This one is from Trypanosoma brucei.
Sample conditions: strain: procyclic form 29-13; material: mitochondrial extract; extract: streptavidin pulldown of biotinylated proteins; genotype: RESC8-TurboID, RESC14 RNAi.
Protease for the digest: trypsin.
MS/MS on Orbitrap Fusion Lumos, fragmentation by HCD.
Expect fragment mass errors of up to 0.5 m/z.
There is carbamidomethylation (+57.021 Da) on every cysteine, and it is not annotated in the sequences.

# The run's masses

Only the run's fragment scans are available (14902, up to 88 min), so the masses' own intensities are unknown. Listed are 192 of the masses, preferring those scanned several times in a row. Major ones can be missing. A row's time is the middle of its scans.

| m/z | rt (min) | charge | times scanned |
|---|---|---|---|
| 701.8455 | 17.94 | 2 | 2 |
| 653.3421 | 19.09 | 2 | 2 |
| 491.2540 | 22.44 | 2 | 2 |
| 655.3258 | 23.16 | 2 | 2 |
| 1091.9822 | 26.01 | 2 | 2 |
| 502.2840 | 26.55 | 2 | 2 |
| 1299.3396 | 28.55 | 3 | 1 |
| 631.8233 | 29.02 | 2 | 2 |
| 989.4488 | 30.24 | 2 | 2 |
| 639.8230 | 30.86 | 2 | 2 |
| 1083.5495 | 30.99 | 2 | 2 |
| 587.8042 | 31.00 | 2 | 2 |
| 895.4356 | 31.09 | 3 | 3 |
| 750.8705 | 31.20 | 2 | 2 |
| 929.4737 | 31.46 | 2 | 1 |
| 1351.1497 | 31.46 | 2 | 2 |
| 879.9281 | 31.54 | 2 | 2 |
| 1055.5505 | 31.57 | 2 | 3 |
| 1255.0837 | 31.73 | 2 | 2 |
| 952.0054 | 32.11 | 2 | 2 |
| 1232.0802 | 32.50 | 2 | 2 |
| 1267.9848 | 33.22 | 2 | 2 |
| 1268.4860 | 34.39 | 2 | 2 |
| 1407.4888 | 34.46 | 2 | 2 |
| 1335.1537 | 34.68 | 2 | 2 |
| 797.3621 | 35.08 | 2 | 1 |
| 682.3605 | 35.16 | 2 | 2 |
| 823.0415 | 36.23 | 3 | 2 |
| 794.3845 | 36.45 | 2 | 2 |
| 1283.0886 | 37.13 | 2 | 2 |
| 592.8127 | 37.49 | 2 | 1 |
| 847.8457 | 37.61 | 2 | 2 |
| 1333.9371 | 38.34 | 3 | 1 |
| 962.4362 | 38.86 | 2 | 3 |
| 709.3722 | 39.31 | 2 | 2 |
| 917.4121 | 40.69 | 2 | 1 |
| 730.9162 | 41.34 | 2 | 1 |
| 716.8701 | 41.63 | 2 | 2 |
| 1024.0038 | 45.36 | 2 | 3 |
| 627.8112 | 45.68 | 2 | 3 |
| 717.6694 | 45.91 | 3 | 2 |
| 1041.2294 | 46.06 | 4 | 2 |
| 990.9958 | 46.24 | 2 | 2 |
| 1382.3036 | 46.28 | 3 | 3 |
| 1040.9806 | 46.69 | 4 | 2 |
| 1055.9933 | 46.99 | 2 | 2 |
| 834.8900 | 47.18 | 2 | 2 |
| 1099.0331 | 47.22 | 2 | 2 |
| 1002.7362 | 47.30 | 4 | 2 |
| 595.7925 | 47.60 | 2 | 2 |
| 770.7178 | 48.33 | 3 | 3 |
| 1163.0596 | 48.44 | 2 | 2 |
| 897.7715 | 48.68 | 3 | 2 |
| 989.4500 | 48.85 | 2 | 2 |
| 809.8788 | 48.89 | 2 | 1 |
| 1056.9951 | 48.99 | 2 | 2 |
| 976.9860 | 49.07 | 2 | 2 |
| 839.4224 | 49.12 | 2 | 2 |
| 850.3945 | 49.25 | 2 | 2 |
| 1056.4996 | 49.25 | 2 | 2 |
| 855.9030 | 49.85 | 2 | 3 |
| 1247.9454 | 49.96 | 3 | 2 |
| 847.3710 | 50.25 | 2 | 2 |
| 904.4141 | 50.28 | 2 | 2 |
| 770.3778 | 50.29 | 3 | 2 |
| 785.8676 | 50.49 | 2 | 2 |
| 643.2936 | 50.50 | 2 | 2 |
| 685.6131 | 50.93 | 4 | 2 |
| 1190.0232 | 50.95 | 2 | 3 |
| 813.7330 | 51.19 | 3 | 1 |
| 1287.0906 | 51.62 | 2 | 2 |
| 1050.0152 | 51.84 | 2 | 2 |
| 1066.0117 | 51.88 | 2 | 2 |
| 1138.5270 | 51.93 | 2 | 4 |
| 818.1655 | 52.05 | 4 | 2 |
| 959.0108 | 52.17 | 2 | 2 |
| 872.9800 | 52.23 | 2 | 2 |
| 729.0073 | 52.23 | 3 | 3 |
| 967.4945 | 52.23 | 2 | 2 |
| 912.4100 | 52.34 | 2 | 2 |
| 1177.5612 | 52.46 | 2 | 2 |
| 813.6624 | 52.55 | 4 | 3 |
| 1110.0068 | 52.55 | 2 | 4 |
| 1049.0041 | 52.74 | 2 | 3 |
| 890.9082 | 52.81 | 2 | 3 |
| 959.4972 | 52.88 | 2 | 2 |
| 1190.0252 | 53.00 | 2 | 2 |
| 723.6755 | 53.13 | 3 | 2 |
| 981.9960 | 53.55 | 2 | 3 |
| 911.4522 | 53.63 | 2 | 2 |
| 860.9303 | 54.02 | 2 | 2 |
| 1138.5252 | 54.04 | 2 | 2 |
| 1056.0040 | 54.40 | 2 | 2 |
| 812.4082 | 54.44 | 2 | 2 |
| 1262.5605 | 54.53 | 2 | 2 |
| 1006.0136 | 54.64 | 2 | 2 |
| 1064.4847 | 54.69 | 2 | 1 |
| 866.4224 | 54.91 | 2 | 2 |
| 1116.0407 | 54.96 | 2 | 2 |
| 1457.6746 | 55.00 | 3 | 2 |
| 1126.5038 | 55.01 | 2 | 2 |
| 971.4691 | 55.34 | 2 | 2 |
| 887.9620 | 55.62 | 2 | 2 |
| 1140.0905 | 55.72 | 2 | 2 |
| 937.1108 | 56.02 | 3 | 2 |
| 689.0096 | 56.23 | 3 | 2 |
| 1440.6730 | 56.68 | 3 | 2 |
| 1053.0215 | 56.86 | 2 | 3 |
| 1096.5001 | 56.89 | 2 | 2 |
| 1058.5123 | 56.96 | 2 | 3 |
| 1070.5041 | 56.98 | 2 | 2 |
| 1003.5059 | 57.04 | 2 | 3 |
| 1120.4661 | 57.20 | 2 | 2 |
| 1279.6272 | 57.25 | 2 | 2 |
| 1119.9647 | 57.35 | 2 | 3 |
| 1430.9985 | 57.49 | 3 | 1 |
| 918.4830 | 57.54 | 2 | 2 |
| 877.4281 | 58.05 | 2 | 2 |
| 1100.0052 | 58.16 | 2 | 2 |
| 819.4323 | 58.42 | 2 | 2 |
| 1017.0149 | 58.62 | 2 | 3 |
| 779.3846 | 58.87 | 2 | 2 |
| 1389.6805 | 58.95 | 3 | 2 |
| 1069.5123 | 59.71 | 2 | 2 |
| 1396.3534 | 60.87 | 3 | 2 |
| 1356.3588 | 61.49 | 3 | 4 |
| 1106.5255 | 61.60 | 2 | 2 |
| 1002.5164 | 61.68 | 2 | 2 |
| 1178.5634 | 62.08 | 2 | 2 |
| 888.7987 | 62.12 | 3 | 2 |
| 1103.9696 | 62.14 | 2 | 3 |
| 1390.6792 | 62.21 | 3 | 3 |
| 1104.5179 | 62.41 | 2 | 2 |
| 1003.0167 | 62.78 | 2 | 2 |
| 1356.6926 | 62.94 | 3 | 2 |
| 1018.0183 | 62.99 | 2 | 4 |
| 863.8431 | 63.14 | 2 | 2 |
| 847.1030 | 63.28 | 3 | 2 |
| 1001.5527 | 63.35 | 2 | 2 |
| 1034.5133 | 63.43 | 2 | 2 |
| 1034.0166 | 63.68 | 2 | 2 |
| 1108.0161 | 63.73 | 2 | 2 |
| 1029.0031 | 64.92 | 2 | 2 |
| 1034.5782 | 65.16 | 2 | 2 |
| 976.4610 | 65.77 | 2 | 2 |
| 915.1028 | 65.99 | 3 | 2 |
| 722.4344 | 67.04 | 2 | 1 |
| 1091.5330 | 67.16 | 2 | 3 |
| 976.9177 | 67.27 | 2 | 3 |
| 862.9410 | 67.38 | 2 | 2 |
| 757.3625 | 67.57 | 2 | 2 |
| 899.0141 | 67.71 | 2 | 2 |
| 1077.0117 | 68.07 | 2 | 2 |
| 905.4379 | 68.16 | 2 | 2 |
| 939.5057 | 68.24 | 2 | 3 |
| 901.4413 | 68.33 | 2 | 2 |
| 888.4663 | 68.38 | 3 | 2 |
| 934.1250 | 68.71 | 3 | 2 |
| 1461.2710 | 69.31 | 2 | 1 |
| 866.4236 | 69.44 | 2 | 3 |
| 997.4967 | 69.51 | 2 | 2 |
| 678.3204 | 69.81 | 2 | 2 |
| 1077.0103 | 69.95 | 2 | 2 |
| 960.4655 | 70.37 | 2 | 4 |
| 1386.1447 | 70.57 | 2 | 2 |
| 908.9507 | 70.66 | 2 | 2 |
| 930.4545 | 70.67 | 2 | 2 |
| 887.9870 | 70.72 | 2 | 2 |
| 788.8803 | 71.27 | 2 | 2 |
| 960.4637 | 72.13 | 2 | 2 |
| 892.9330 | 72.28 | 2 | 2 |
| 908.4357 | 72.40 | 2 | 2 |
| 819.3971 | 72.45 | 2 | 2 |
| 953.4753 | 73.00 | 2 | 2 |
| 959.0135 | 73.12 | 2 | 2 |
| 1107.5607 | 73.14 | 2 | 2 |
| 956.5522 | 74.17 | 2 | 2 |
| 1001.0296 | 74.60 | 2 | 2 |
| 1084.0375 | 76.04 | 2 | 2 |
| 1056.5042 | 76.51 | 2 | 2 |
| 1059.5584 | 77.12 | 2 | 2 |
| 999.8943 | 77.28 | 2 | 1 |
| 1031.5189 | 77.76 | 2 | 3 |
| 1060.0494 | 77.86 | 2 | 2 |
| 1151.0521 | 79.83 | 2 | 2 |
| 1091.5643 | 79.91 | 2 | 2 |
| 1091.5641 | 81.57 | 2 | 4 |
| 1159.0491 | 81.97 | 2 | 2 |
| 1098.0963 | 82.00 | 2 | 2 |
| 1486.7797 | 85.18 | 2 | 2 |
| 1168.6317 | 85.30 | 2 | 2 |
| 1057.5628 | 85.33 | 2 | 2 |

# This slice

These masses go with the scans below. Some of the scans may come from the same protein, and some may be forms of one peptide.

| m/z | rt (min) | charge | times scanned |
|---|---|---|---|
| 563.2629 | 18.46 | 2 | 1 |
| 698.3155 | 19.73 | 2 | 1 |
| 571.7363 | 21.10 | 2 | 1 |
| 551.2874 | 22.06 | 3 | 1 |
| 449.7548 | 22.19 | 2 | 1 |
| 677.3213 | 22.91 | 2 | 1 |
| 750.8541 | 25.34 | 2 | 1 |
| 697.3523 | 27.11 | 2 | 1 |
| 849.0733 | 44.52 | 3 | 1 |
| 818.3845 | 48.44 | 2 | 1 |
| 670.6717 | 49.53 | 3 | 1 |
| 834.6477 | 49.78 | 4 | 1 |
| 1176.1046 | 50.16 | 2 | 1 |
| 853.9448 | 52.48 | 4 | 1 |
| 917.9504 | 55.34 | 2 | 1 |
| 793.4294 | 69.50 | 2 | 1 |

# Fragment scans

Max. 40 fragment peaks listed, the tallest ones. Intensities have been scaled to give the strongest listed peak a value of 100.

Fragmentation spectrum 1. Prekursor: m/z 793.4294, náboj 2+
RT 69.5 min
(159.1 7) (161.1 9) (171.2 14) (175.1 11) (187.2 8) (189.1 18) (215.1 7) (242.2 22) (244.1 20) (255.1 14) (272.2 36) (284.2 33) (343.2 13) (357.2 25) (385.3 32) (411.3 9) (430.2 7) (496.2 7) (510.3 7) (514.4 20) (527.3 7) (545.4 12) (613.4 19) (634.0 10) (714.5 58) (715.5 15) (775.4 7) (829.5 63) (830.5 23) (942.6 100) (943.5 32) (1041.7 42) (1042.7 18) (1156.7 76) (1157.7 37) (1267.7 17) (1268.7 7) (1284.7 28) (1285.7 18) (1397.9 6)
Ions assigned: 175.1 y1 +R | 272.2 y2 +P | 385.3 y3 +L | 514.4 y4 +E | 613.4 y5 +V | 714.5 y6 +T | 829.5 y7 +D | 942.6 y8 +L | 1041.7 y9 +V | 1156.7 y10 +D | 1284.7 y11 +Q | 1397.9 y12 +L | 189.1 b2 +ST | 430.2 b4 +LQ | 545.4 b5 +D | 255.1 y2-NH3 | 496.2 y4-H2O | 1267.7 y11-NH3 | 634.0 y11-H2O^2 | 171.2 b2-H2O | 284.2 b3-H2O | 527.3 b5-H2O | 161.1 a2 | 715.5 y6 M+1 | 830.5 y7 M+1 | 943.5 y8 M+1 | 1042.7 y9 M+1 | 1157.7 y10 M+1 | 1268.7 y11-NH3 M+1 | 1285.7 y11 M+1
Hits: {"STLQDVLDTVELPR": "firm, 99%"}
Protein: Uncharacterized protein (Tb11.39.0010, Q386X1)

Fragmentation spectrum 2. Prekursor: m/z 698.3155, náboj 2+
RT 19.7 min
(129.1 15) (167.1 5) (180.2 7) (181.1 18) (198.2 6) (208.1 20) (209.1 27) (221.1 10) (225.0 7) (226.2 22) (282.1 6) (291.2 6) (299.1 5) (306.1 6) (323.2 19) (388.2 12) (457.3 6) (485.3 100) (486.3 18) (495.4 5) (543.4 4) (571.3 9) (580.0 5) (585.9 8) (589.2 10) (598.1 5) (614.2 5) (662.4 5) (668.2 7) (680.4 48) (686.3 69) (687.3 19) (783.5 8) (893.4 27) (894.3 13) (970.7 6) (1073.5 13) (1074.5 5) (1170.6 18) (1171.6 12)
Ions assigned: 291.2 y3 +KSG | 388.2 y4 +P | 485.3 y5 +P | 1073.5 y10 | 1170.6 y11 +P | 585.9 y11^2 | 226.2 b2 +QP | 323.2 b3 +P | 208.1 b2-H2O | 209.1 b2-NH3 | 306.1 b3-NH3 | 893.4 b8-H2O | 198.2 a2 | 486.3 y5 M+1 | 1074.5 y10 M+1 | 1171.6 y11 M+1
Hits: {"QPPPSCEDPPKSG": "good, 90%"}
Protein: Uncharacterized protein (Tb11.39.0010, Q386X1)

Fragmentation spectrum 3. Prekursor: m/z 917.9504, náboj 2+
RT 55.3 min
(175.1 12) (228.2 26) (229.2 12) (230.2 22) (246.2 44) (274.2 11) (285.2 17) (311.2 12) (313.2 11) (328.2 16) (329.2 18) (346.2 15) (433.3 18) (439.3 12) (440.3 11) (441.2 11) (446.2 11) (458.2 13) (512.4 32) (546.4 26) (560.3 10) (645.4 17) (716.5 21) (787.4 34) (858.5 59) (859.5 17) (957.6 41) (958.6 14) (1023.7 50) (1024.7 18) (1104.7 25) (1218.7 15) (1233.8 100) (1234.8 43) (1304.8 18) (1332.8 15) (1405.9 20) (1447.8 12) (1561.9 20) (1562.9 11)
Ions assigned: 175.1 y1 +R | 346.2 y3 +GN | 433.3 y4 +S | 546.4 y5 +L | 645.4 y6 +V | 716.5 y7 +A | 787.4 y8 +A | 858.5 y9 +A | 957.6 y10 +V | 1104.7 y11 +F | 1218.7 y12 +N | 1332.8 y13 +N | 1447.8 y14 +D | 1561.9 y15 +N | 274.2 b2 +CI | 328.2 y3-H2O | 329.2 y3-NH3 | 246.2 a2 | 859.5 y9 M+1 | 958.6 y10 M+1 | 1562.9 y15 M+1
Hits: {"CINDNNFVAAAVLSGNR": "firm, 99%"}
Protein: Aconitate hydratase (Tb10.61.2880, Q388J9)

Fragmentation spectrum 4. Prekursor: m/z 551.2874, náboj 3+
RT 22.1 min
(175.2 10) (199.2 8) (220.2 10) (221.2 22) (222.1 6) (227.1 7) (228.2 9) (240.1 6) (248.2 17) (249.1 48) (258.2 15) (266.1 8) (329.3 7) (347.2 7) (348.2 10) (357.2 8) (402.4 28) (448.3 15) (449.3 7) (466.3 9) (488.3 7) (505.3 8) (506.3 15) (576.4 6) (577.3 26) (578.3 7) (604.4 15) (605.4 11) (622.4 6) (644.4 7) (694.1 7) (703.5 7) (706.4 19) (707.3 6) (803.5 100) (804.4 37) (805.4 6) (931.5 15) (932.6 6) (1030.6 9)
Ions assigned: 175.2 y1 +R | 448.3 y4 +SGE | 577.3 y5 +E | 706.4 y6 +E | 803.5 y7 +P | 402.4 y7^2 | 931.5 y8 +K | 1030.6 y9 +V | 644.4 y12^2 +TGV | 694.1 y13^2 +V | 266.1 b2 +QH | 622.4 b6 | 248.2 b2-H2O | 249.1 b2-NH3 | 347.2 b3-H2O | 348.2 b3-NH3 | 505.3 b5-H2O | 506.3 b5-NH3 | 604.4 b6-H2O | 703.5 b7-H2O | 466.3 b4 or y8^2 | 578.3 y5 M+1 | 707.3 y6 M+1 | 804.4 y7 M+1 | 932.6 y8 M+1
Hits: {"QHVTGVVKPEESGER": "firm, 99%"}
Protein: Uncharacterized protein (Tb11.39.0010, Q386X1)

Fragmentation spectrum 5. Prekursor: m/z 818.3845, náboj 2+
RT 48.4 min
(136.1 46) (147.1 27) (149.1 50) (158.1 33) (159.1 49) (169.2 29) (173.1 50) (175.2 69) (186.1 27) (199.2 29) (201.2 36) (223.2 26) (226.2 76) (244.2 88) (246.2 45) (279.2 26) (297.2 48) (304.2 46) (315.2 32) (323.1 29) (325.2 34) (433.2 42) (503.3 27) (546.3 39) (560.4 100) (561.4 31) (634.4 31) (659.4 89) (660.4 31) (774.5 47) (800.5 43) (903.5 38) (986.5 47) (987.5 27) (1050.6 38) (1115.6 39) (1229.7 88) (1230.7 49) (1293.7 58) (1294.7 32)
Ions assigned: 175.2 y1 +R | 304.2 y2 +E | 433.2 y3 +E | 546.3 y4 +L | 659.4 y5 +L | 774.5 y6 +D | 903.5 y7 +E | 1050.6 y8 +M(+15.99) | 1293.7 y10 +NE | 244.2 b3 +AAT | 226.2 b3-H2O | 325.2 b4-H2O | 315.2 a4 | 660.4 y5 M+1 | 1294.7 y10 M+1
Hits: {"AATVNEM(+15.99)EDLLEER": "firm, 99%"}
Protein: Uncharacterized protein (Tb11.39.0010, Q386X1)

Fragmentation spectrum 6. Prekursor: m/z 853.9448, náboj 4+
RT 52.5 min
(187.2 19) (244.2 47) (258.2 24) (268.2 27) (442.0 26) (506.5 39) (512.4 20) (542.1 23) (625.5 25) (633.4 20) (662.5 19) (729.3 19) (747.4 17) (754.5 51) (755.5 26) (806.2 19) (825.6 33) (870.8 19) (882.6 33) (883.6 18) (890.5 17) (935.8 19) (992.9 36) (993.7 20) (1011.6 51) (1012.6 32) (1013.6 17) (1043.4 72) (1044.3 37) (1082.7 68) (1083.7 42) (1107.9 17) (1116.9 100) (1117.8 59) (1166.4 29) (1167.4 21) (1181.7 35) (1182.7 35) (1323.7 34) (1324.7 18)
Ions assigned: 244.2 y2 +PK | 806.2 y13^2 | 870.8 y14^2 +E | 992.9 y16^2 +DE | 1043.4 y17^2 +T | 1116.9 y18^2 +F | 1166.4 y19^2 +V | 512.4 b4 | 625.5 b5 +L | 754.5 b6 +E | 825.6 b7 +A | 882.6 b8 +G | 442.0 b8^2 | 1011.6 b9 +E | 506.5 b9^2 | 1082.7 b10 +A | 542.1 b10^2 | 1181.7 b11 +V | 1107.9 y18-H2O^2 | 755.5 b6 M+1 | 883.6 b8 M+1 | 1012.6 b9 M+1 | 1083.7 b10 M+1
Hits: {"RVQQLEAGEAVFTDEELVERPEELCLKPK": "good, 90%"}
Protein: Uncharacterized protein (Tb11.39.0010, Q386X1)

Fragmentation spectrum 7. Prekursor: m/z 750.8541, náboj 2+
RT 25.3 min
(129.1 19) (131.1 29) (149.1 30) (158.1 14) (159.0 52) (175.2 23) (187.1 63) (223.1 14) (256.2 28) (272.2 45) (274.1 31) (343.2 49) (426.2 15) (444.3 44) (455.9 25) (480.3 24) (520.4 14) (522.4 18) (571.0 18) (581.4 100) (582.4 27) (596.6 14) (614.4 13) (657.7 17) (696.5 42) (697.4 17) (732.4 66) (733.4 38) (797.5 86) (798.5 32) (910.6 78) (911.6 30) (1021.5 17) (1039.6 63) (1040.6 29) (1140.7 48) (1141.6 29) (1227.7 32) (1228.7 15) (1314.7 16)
Ions assigned: 175.2 y1 +R | 272.2 y2 +P | 343.2 y3 +A | 444.3 y4 +T | 581.4 y5 +H | 696.5 y6 +D | 797.5 y7 +T | 910.6 y8 +L | 455.9 y8^2 | 1039.6 y9 +E | 1140.7 y10 +T | 571.0 y10^2 | 1227.7 y11 +S | 614.4 y11^2 | 1314.7 y12 +S | 187.1 b2 +DA | 274.1 b3 +S | 158.1 y1-NH3 | 426.2 y4-H2O | 1021.5 y9-H2O | 256.2 b3-H2O | 159.0 a2 | 520.4 y9^2 or b10-H2O^2 | 582.4 y5 M+1 | 697.4 y6 M+1 | 798.5 y7 M+1 | 911.6 y8 M+1 | 1040.6 y9 M+1 | 1141.6 y10 M+1 | 1228.7 y11 M+1
Hits: {"DASSTELTDHTAPR": "firm, 99%"}
Protein: Uncharacterized protein (Tb11.39.0010, Q386X1)

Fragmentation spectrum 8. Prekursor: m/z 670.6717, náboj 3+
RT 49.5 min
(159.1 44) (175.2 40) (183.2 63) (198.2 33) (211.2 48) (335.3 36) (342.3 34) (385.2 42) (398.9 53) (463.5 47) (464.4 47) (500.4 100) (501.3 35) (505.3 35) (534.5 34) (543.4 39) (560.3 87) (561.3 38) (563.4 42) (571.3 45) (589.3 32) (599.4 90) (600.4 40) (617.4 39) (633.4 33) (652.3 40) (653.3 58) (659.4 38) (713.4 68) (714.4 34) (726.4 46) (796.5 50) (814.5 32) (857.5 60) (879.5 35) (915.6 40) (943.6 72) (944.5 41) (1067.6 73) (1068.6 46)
Ions assigned: 335.3 y3 +TSK | 464.4 y4 +E | 563.4 y5 +V | 726.4 y6 +Y | 857.5 y7 +M | 1067.6 y9 +PL | 534.5 y9^2 | 385.2 b3 +RLD | 500.4 b4 +D | 599.4 b5 +V | 713.4 b6 +N | 814.5 b7 +T | 943.6 b8 +E | 796.5 b7-H2O | 501.3 b4 M+1 | 600.4 b5 M+1 | 714.4 b6 M+1 | 944.5 b8 M+1 | 1068.6 y9 M+1
Hits: {"RLDDVNTEPLMYVETSK": "firm, 99%"}
Protein: Uncharacterized protein (Tb11.39.0010, Q386X1)

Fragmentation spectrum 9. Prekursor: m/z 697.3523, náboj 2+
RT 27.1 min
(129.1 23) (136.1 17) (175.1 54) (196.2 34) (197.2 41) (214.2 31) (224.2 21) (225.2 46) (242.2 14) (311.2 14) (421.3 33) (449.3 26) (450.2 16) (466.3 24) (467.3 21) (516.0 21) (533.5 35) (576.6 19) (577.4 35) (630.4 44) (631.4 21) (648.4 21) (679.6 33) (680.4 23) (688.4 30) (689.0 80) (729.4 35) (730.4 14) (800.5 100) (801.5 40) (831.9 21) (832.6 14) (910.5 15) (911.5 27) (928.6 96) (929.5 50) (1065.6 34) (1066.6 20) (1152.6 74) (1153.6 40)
Ions assigned: 175.1 y1 +R | 467.3 y3 +YE | 630.4 y4 +Y | 729.4 y5 +V | 800.5 y6 +A | 928.6 y7 +Q | 1065.6 y8 +H | 533.5 y8^2 | 1152.6 y9 +S | 242.2 b2 +QL | 466.3 b4 +SH | 911.5 y7-NH3 | 224.2 b2-H2O | 225.2 b2-NH3 | 311.2 b3-H2O | 648.4 b6-NH3 | 214.2 a2 | 449.3 b4-NH3 or y3-H2O | 910.5 b8-NH3 or y7-H2O | 688.4 p-H2O^2 | 136.1 Y immonium | 631.4 y4 M+1 | 730.4 y5 M+1 | 801.5 y6 M+1 | 929.5 y7 M+1 | 1066.6 y8 M+1 | 1153.6 y9 M+1
Hits: {"QLSHQAVYYER": "firm, 99%"}
Protein: Uncharacterized protein (TB927.1.1200, Q4GZ99)

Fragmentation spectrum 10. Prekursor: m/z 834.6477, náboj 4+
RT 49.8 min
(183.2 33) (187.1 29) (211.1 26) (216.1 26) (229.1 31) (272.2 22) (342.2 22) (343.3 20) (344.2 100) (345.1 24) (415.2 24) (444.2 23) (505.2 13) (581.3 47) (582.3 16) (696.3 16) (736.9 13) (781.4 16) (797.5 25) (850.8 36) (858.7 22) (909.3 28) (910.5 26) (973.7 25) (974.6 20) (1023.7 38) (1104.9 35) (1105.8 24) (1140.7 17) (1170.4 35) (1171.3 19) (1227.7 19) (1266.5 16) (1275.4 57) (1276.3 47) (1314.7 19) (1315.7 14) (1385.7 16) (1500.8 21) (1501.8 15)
Relative to scan 7, the neutral mass is about 1834.87 Da heavier. The peaks in common include that scan's y4, y5, y6, y7, y8, y10, y11 and y12.
Ions assigned: 272.2 y2 +PR | 343.3 y3 +A | 444.2 y4 +T | 581.3 y5 +H | 696.3 y6 +D | 797.5 y7 +T | 910.5 y8 +L | 1140.7 y10 +TE | 1227.7 y11 +S | 1314.7 y12 +S | 1385.7 y13 +A | 1500.8 y14 +D | 858.7 y16^2 +SK | 973.7 y18^2 +ET | 1104.9 y20^2 +YV | 736.9 y20^3 | 1170.4 y21^2 +M | 1275.4 y23^2 +PL | 850.8 y23^3 | 229.1 b2 +LD | 344.2 b3 +D | 211.1 b2-H2O | 415.2 a4 | 909.3 y17^2 or b16-H2O^2 | 582.3 y5 M+1 | 1315.7 y12 M+1 | 1501.8 y14 M+1
Hits: {"LDDVNTEPLMYVETSKDASSTELTDHTAPR": "firm, 99%"}
Protein: Uncharacterized protein (Tb11.39.0010, Q386X1)

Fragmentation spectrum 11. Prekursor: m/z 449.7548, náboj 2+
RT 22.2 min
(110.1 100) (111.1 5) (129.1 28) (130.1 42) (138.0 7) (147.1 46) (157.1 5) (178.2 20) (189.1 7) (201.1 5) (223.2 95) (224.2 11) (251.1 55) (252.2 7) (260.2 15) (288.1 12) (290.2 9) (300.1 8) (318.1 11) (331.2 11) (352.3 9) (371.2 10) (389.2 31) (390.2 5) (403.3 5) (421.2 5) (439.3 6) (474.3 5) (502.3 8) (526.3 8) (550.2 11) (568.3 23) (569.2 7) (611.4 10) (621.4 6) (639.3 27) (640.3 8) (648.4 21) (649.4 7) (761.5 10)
Ions assigned: 147.1 y1 +K | 260.2 y2 +I | 331.2 y3 +A | 648.4 y6 +TSE | 761.5 y7 +I | 251.1 b2 +HI | 352.3 b3 +T | 439.3 b4 +S | 568.3 b5 +E | 639.3 b6 +A | 129.1 y1-H2O | 130.1 y1-NH3 | 421.2 b4-H2O | 550.2 b5-H2O | 621.4 b6-H2O | 223.2 a2 | 611.4 a6 | 569.2 b5 M+1 | 640.3 b6 M+1 | 649.4 y6 M+1
Hits: {"HITSEAIK": "firm, 99%"}
Protein: Cytochrome C oxidase subunit IV (PMID:12467979) (trCOIV, Q4GYG7)

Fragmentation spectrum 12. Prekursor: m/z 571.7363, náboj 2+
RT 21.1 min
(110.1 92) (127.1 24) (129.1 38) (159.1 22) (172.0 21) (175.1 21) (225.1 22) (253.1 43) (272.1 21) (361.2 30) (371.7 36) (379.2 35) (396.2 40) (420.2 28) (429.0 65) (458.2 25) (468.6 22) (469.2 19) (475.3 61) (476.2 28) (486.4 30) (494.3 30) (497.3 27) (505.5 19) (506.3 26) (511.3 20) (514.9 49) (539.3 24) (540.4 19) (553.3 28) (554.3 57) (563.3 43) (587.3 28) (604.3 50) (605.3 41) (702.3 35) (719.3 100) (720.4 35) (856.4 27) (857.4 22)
Ions assigned: 475.3 y3 +WRN | 604.3 y4 +E | 719.3 y5 +D | 856.4 y6 +H | 429.0 y6^2 | 486.4 y7^2 +D | 172.0 b2 +GN | 539.3 b5 +DHD | 272.1 y2-NH3 | 458.2 y3-NH3 | 587.3 y4-NH3 | 110.1 H immonium | 159.1 W immonium | 720.4 y5 M+1
Hits: {"GNDHDEWRN": "firm, 99%"}
Protein: Uncharacterized protein (Tb09.211.3630, Q38DE6)

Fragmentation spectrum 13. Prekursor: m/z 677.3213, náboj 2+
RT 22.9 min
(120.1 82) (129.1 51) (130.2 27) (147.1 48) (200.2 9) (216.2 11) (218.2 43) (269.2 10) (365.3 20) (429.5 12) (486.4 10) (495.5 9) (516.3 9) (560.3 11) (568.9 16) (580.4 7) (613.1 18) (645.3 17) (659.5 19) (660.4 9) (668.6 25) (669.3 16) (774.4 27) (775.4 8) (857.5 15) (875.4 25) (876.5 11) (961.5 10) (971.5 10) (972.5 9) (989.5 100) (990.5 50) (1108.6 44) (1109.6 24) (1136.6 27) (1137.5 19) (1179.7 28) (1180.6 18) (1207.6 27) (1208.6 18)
Ions assigned: 147.1 y1 +K | 218.2 y2 +A | 365.3 y3 +F | 580.4 y5 +TN | 613.1 y10^2 | 516.3 b4 | 645.3 b5 +E | 774.4 b6 +E | 875.4 b7 +T | 989.5 b8 +N | 495.5 b8^2 | 1136.6 b9 +F | 568.9 b9^2 | 1207.6 b10 +A | 129.1 y1-H2O | 200.2 y2-H2O | 269.2 b2-NH3 | 857.5 b7-H2O | 971.5 b8-H2O | 961.5 a8 | 1108.6 a9 | 668.6 p-H2O^2 | 120.1 F immonium | 775.4 b6 M+1 | 876.5 b7 M+1 | 990.5 b8 M+1 | 1137.5 b9 M+1 | 1208.6 b10 M+1
Hits: {"ERTEEETNFAK": "firm, 99%"}
Protein: Cytochrome C oxidase subunit IV (PMID:12467979) (trCOIV, Q4GYG7)

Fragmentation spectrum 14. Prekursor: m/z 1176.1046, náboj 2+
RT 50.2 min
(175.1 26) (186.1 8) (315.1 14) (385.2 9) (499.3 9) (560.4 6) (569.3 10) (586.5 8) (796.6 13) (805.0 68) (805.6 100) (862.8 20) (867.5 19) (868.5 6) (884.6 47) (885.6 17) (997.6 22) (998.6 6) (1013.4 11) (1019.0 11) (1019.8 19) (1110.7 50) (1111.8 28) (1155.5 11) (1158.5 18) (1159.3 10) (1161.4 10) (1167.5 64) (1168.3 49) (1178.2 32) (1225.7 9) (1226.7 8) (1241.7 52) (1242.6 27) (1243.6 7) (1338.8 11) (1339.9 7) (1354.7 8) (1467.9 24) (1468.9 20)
Ions assigned: 175.1 y1 +R | 586.5 y5 | 884.6 y9 | 997.6 y10 +L | 1110.7 y11 +I | 1225.7 y12 +D | 1338.8 y13 +L | 805.0 y15^2 +NR | 862.8 y16^2 +D | 1019.0 y19^2 +LAE | 186.1 b2 +AN | 315.1 b3 +E | 499.3 b5 +LA | 1013.4 b9 | 1241.7 b11 +LD | 1354.7 b12 +I | 1467.9 b13 +L | 569.3 y5-NH3 | 867.5 y9-NH3 | 1167.5 p-H2O^2 | 868.5 y9-NH3 M+1 | 885.6 y9 M+1 | 998.6 y10 M+1 | 1111.8 y11 M+1 | 1226.7 y12 M+1 | 1242.6 b11 M+1 | 1339.9 y13 M+1 | 1468.9 b13 M+1
Hits: {"ANELAEDNRLDILPGGSPNSLR": "firm, 99%"}
Protein: Cytochrome C oxidase subunit IV (PMID:12467979) (trCOIV, Q4GYG7)

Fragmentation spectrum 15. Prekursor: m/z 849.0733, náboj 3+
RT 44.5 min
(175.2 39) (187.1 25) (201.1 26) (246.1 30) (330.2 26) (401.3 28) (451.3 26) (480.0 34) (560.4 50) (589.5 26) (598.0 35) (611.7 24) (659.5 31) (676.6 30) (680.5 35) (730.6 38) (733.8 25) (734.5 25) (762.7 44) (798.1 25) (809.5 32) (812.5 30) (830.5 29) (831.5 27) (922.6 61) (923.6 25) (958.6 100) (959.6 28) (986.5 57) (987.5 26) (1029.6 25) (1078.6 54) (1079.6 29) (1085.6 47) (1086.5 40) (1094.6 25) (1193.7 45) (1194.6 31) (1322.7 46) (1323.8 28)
Ions assigned: 175.2 y1 +R | 451.3 y3 +IY | 680.5 y5 +ND | 809.5 y6 +E | 922.6 y7 +L | 1078.6 y9 +GV | 1193.7 y10 +D | 1322.7 y11 +E | 730.6 y12^2 +H | 986.5 b9 | 1085.6 b10 +V | 611.7 b11^2 +H | 676.6 b12^2 +E | 733.8 b13^2 +D | 762.7 b14^2 +G | 923.6 y7 M+1 | 987.5 b9 M+1 | 1079.6 y9 M+1 | 1086.5 b10 M+1 | 1194.6 y10 M+1 | 1323.8 y11 M+1
Hits: {"GLNDDSRVEVHEDGVLENDIYR as its M+1 isotope": "fair, 80%", "GLN(+0.98)DDSRVEVHEDGVLENDIYR": "speculative, 10%"}
Either deamidation, or the instrument picked a heavier isotope.
Protein: Uncharacterized protein (Tb11.39.0010, Q386X1)

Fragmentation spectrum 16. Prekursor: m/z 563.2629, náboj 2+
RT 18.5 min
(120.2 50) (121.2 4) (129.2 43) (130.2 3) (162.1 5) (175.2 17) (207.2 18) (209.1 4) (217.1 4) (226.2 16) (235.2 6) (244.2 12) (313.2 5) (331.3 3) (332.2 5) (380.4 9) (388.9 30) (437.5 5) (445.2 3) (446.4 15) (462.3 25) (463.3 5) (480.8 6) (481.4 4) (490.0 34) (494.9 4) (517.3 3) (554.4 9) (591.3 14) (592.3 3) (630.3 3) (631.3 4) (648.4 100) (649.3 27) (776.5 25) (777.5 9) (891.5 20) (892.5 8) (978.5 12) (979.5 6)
Ions assigned: 175.2 y1 +R | 462.3 y4 +GTE | 591.3 y5 +E | 648.4 y6 +G | 776.5 y7 +K | 388.9 y7^2 | 891.5 y8 +D | 446.4 y8^2 | 978.5 y9 +S | 490.0 y9^2 | 235.2 b2 +FS | 445.2 y4-NH3 | 630.3 y6-H2O | 631.3 y6-NH3 | 480.8 y9-H2O^2 | 217.1 b2-H2O | 332.2 b3-H2O | 517.3 b5-H2O | 207.2 a2 | 554.4 p-H2O^2 | 463.3 y4 M+1 | 592.3 y5 M+1 | 649.3 y6 M+1 | 777.5 y7 M+1 | 892.5 y8 M+1 | 979.5 y9 M+1
Hits: {"FSDKGEGTER": "firm, 99%"}
Protein: Uncharacterized protein (Tb11.39.0010, Q386X1)

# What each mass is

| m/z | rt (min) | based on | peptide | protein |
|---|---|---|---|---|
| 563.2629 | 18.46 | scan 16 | FSDKGEGTER | Uncharacterized protein (Q386X1) |
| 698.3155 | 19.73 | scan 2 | QPPPSCEDPPKSG | Uncharacterized protein (Q386X1) |
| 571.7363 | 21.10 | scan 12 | GNDHDEWRN | Uncharacterized protein (Q38DE6) |
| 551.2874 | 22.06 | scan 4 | QHVTGVVKPEESGER | Uncharacterized protein (Q386X1) |
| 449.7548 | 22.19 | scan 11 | HITSEAIK | trCOIV |
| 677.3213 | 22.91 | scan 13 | ERTEEETNFAK | trCOIV |
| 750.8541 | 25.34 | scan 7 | DASSTELTDHTAPR | Uncharacterized protein (Q386X1) |
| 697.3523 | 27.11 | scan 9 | QLSHQAVYYER | Uncharacterized protein (Q4GZ99) |
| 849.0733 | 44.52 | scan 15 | GLNDDSRVEVHEDGVLENDIYR as its M+1 isotope (uncertain) | Uncharacterized protein (Q386X1) |
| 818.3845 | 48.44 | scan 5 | AATVNEM(+15.99)EDLLEER | Uncharacterized protein (Q386X1) |
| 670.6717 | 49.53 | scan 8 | RLDDVNTEPLMYVETSK | Uncharacterized protein (Q386X1) |
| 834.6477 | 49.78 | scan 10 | LDDVNTEPLMYVETSKDASSTELTDHTAPR | Uncharacterized protein (Q386X1) |
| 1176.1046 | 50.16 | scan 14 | ANELAEDNRLDILPGGSPNSLR | trCOIV |
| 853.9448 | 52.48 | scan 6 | RVQQLEAGEAVFTDEELVERPEELCLKPK | Uncharacterized protein (Q386X1) |
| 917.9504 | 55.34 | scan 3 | CINDNNFVAAAVLSGNR | Aconitate hydratase (Q388J9) |
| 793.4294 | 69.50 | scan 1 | STLQDVLDTVELPR | Uncharacterized protein (Q386X1) |

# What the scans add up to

- Scans 1, 2, 4, 5, 6, 7, 8, 10, 15 and 16: 10 peptides of Uncharacterized protein (Tb11.39.0010, Q386X1). These scans cover residues 46-76, 149-162, 242-284, 387-408, 424-433, 464-478 and 483-495 of its 495 residues.
- Scans 11, 13 and 14: 3 peptides of Cytochrome C oxidase subunit IV (PMID:12467979) (trCOIV, Q4GYG7). These scans cover residues 75-85, 175-196 and 289-296 of its 353 residues.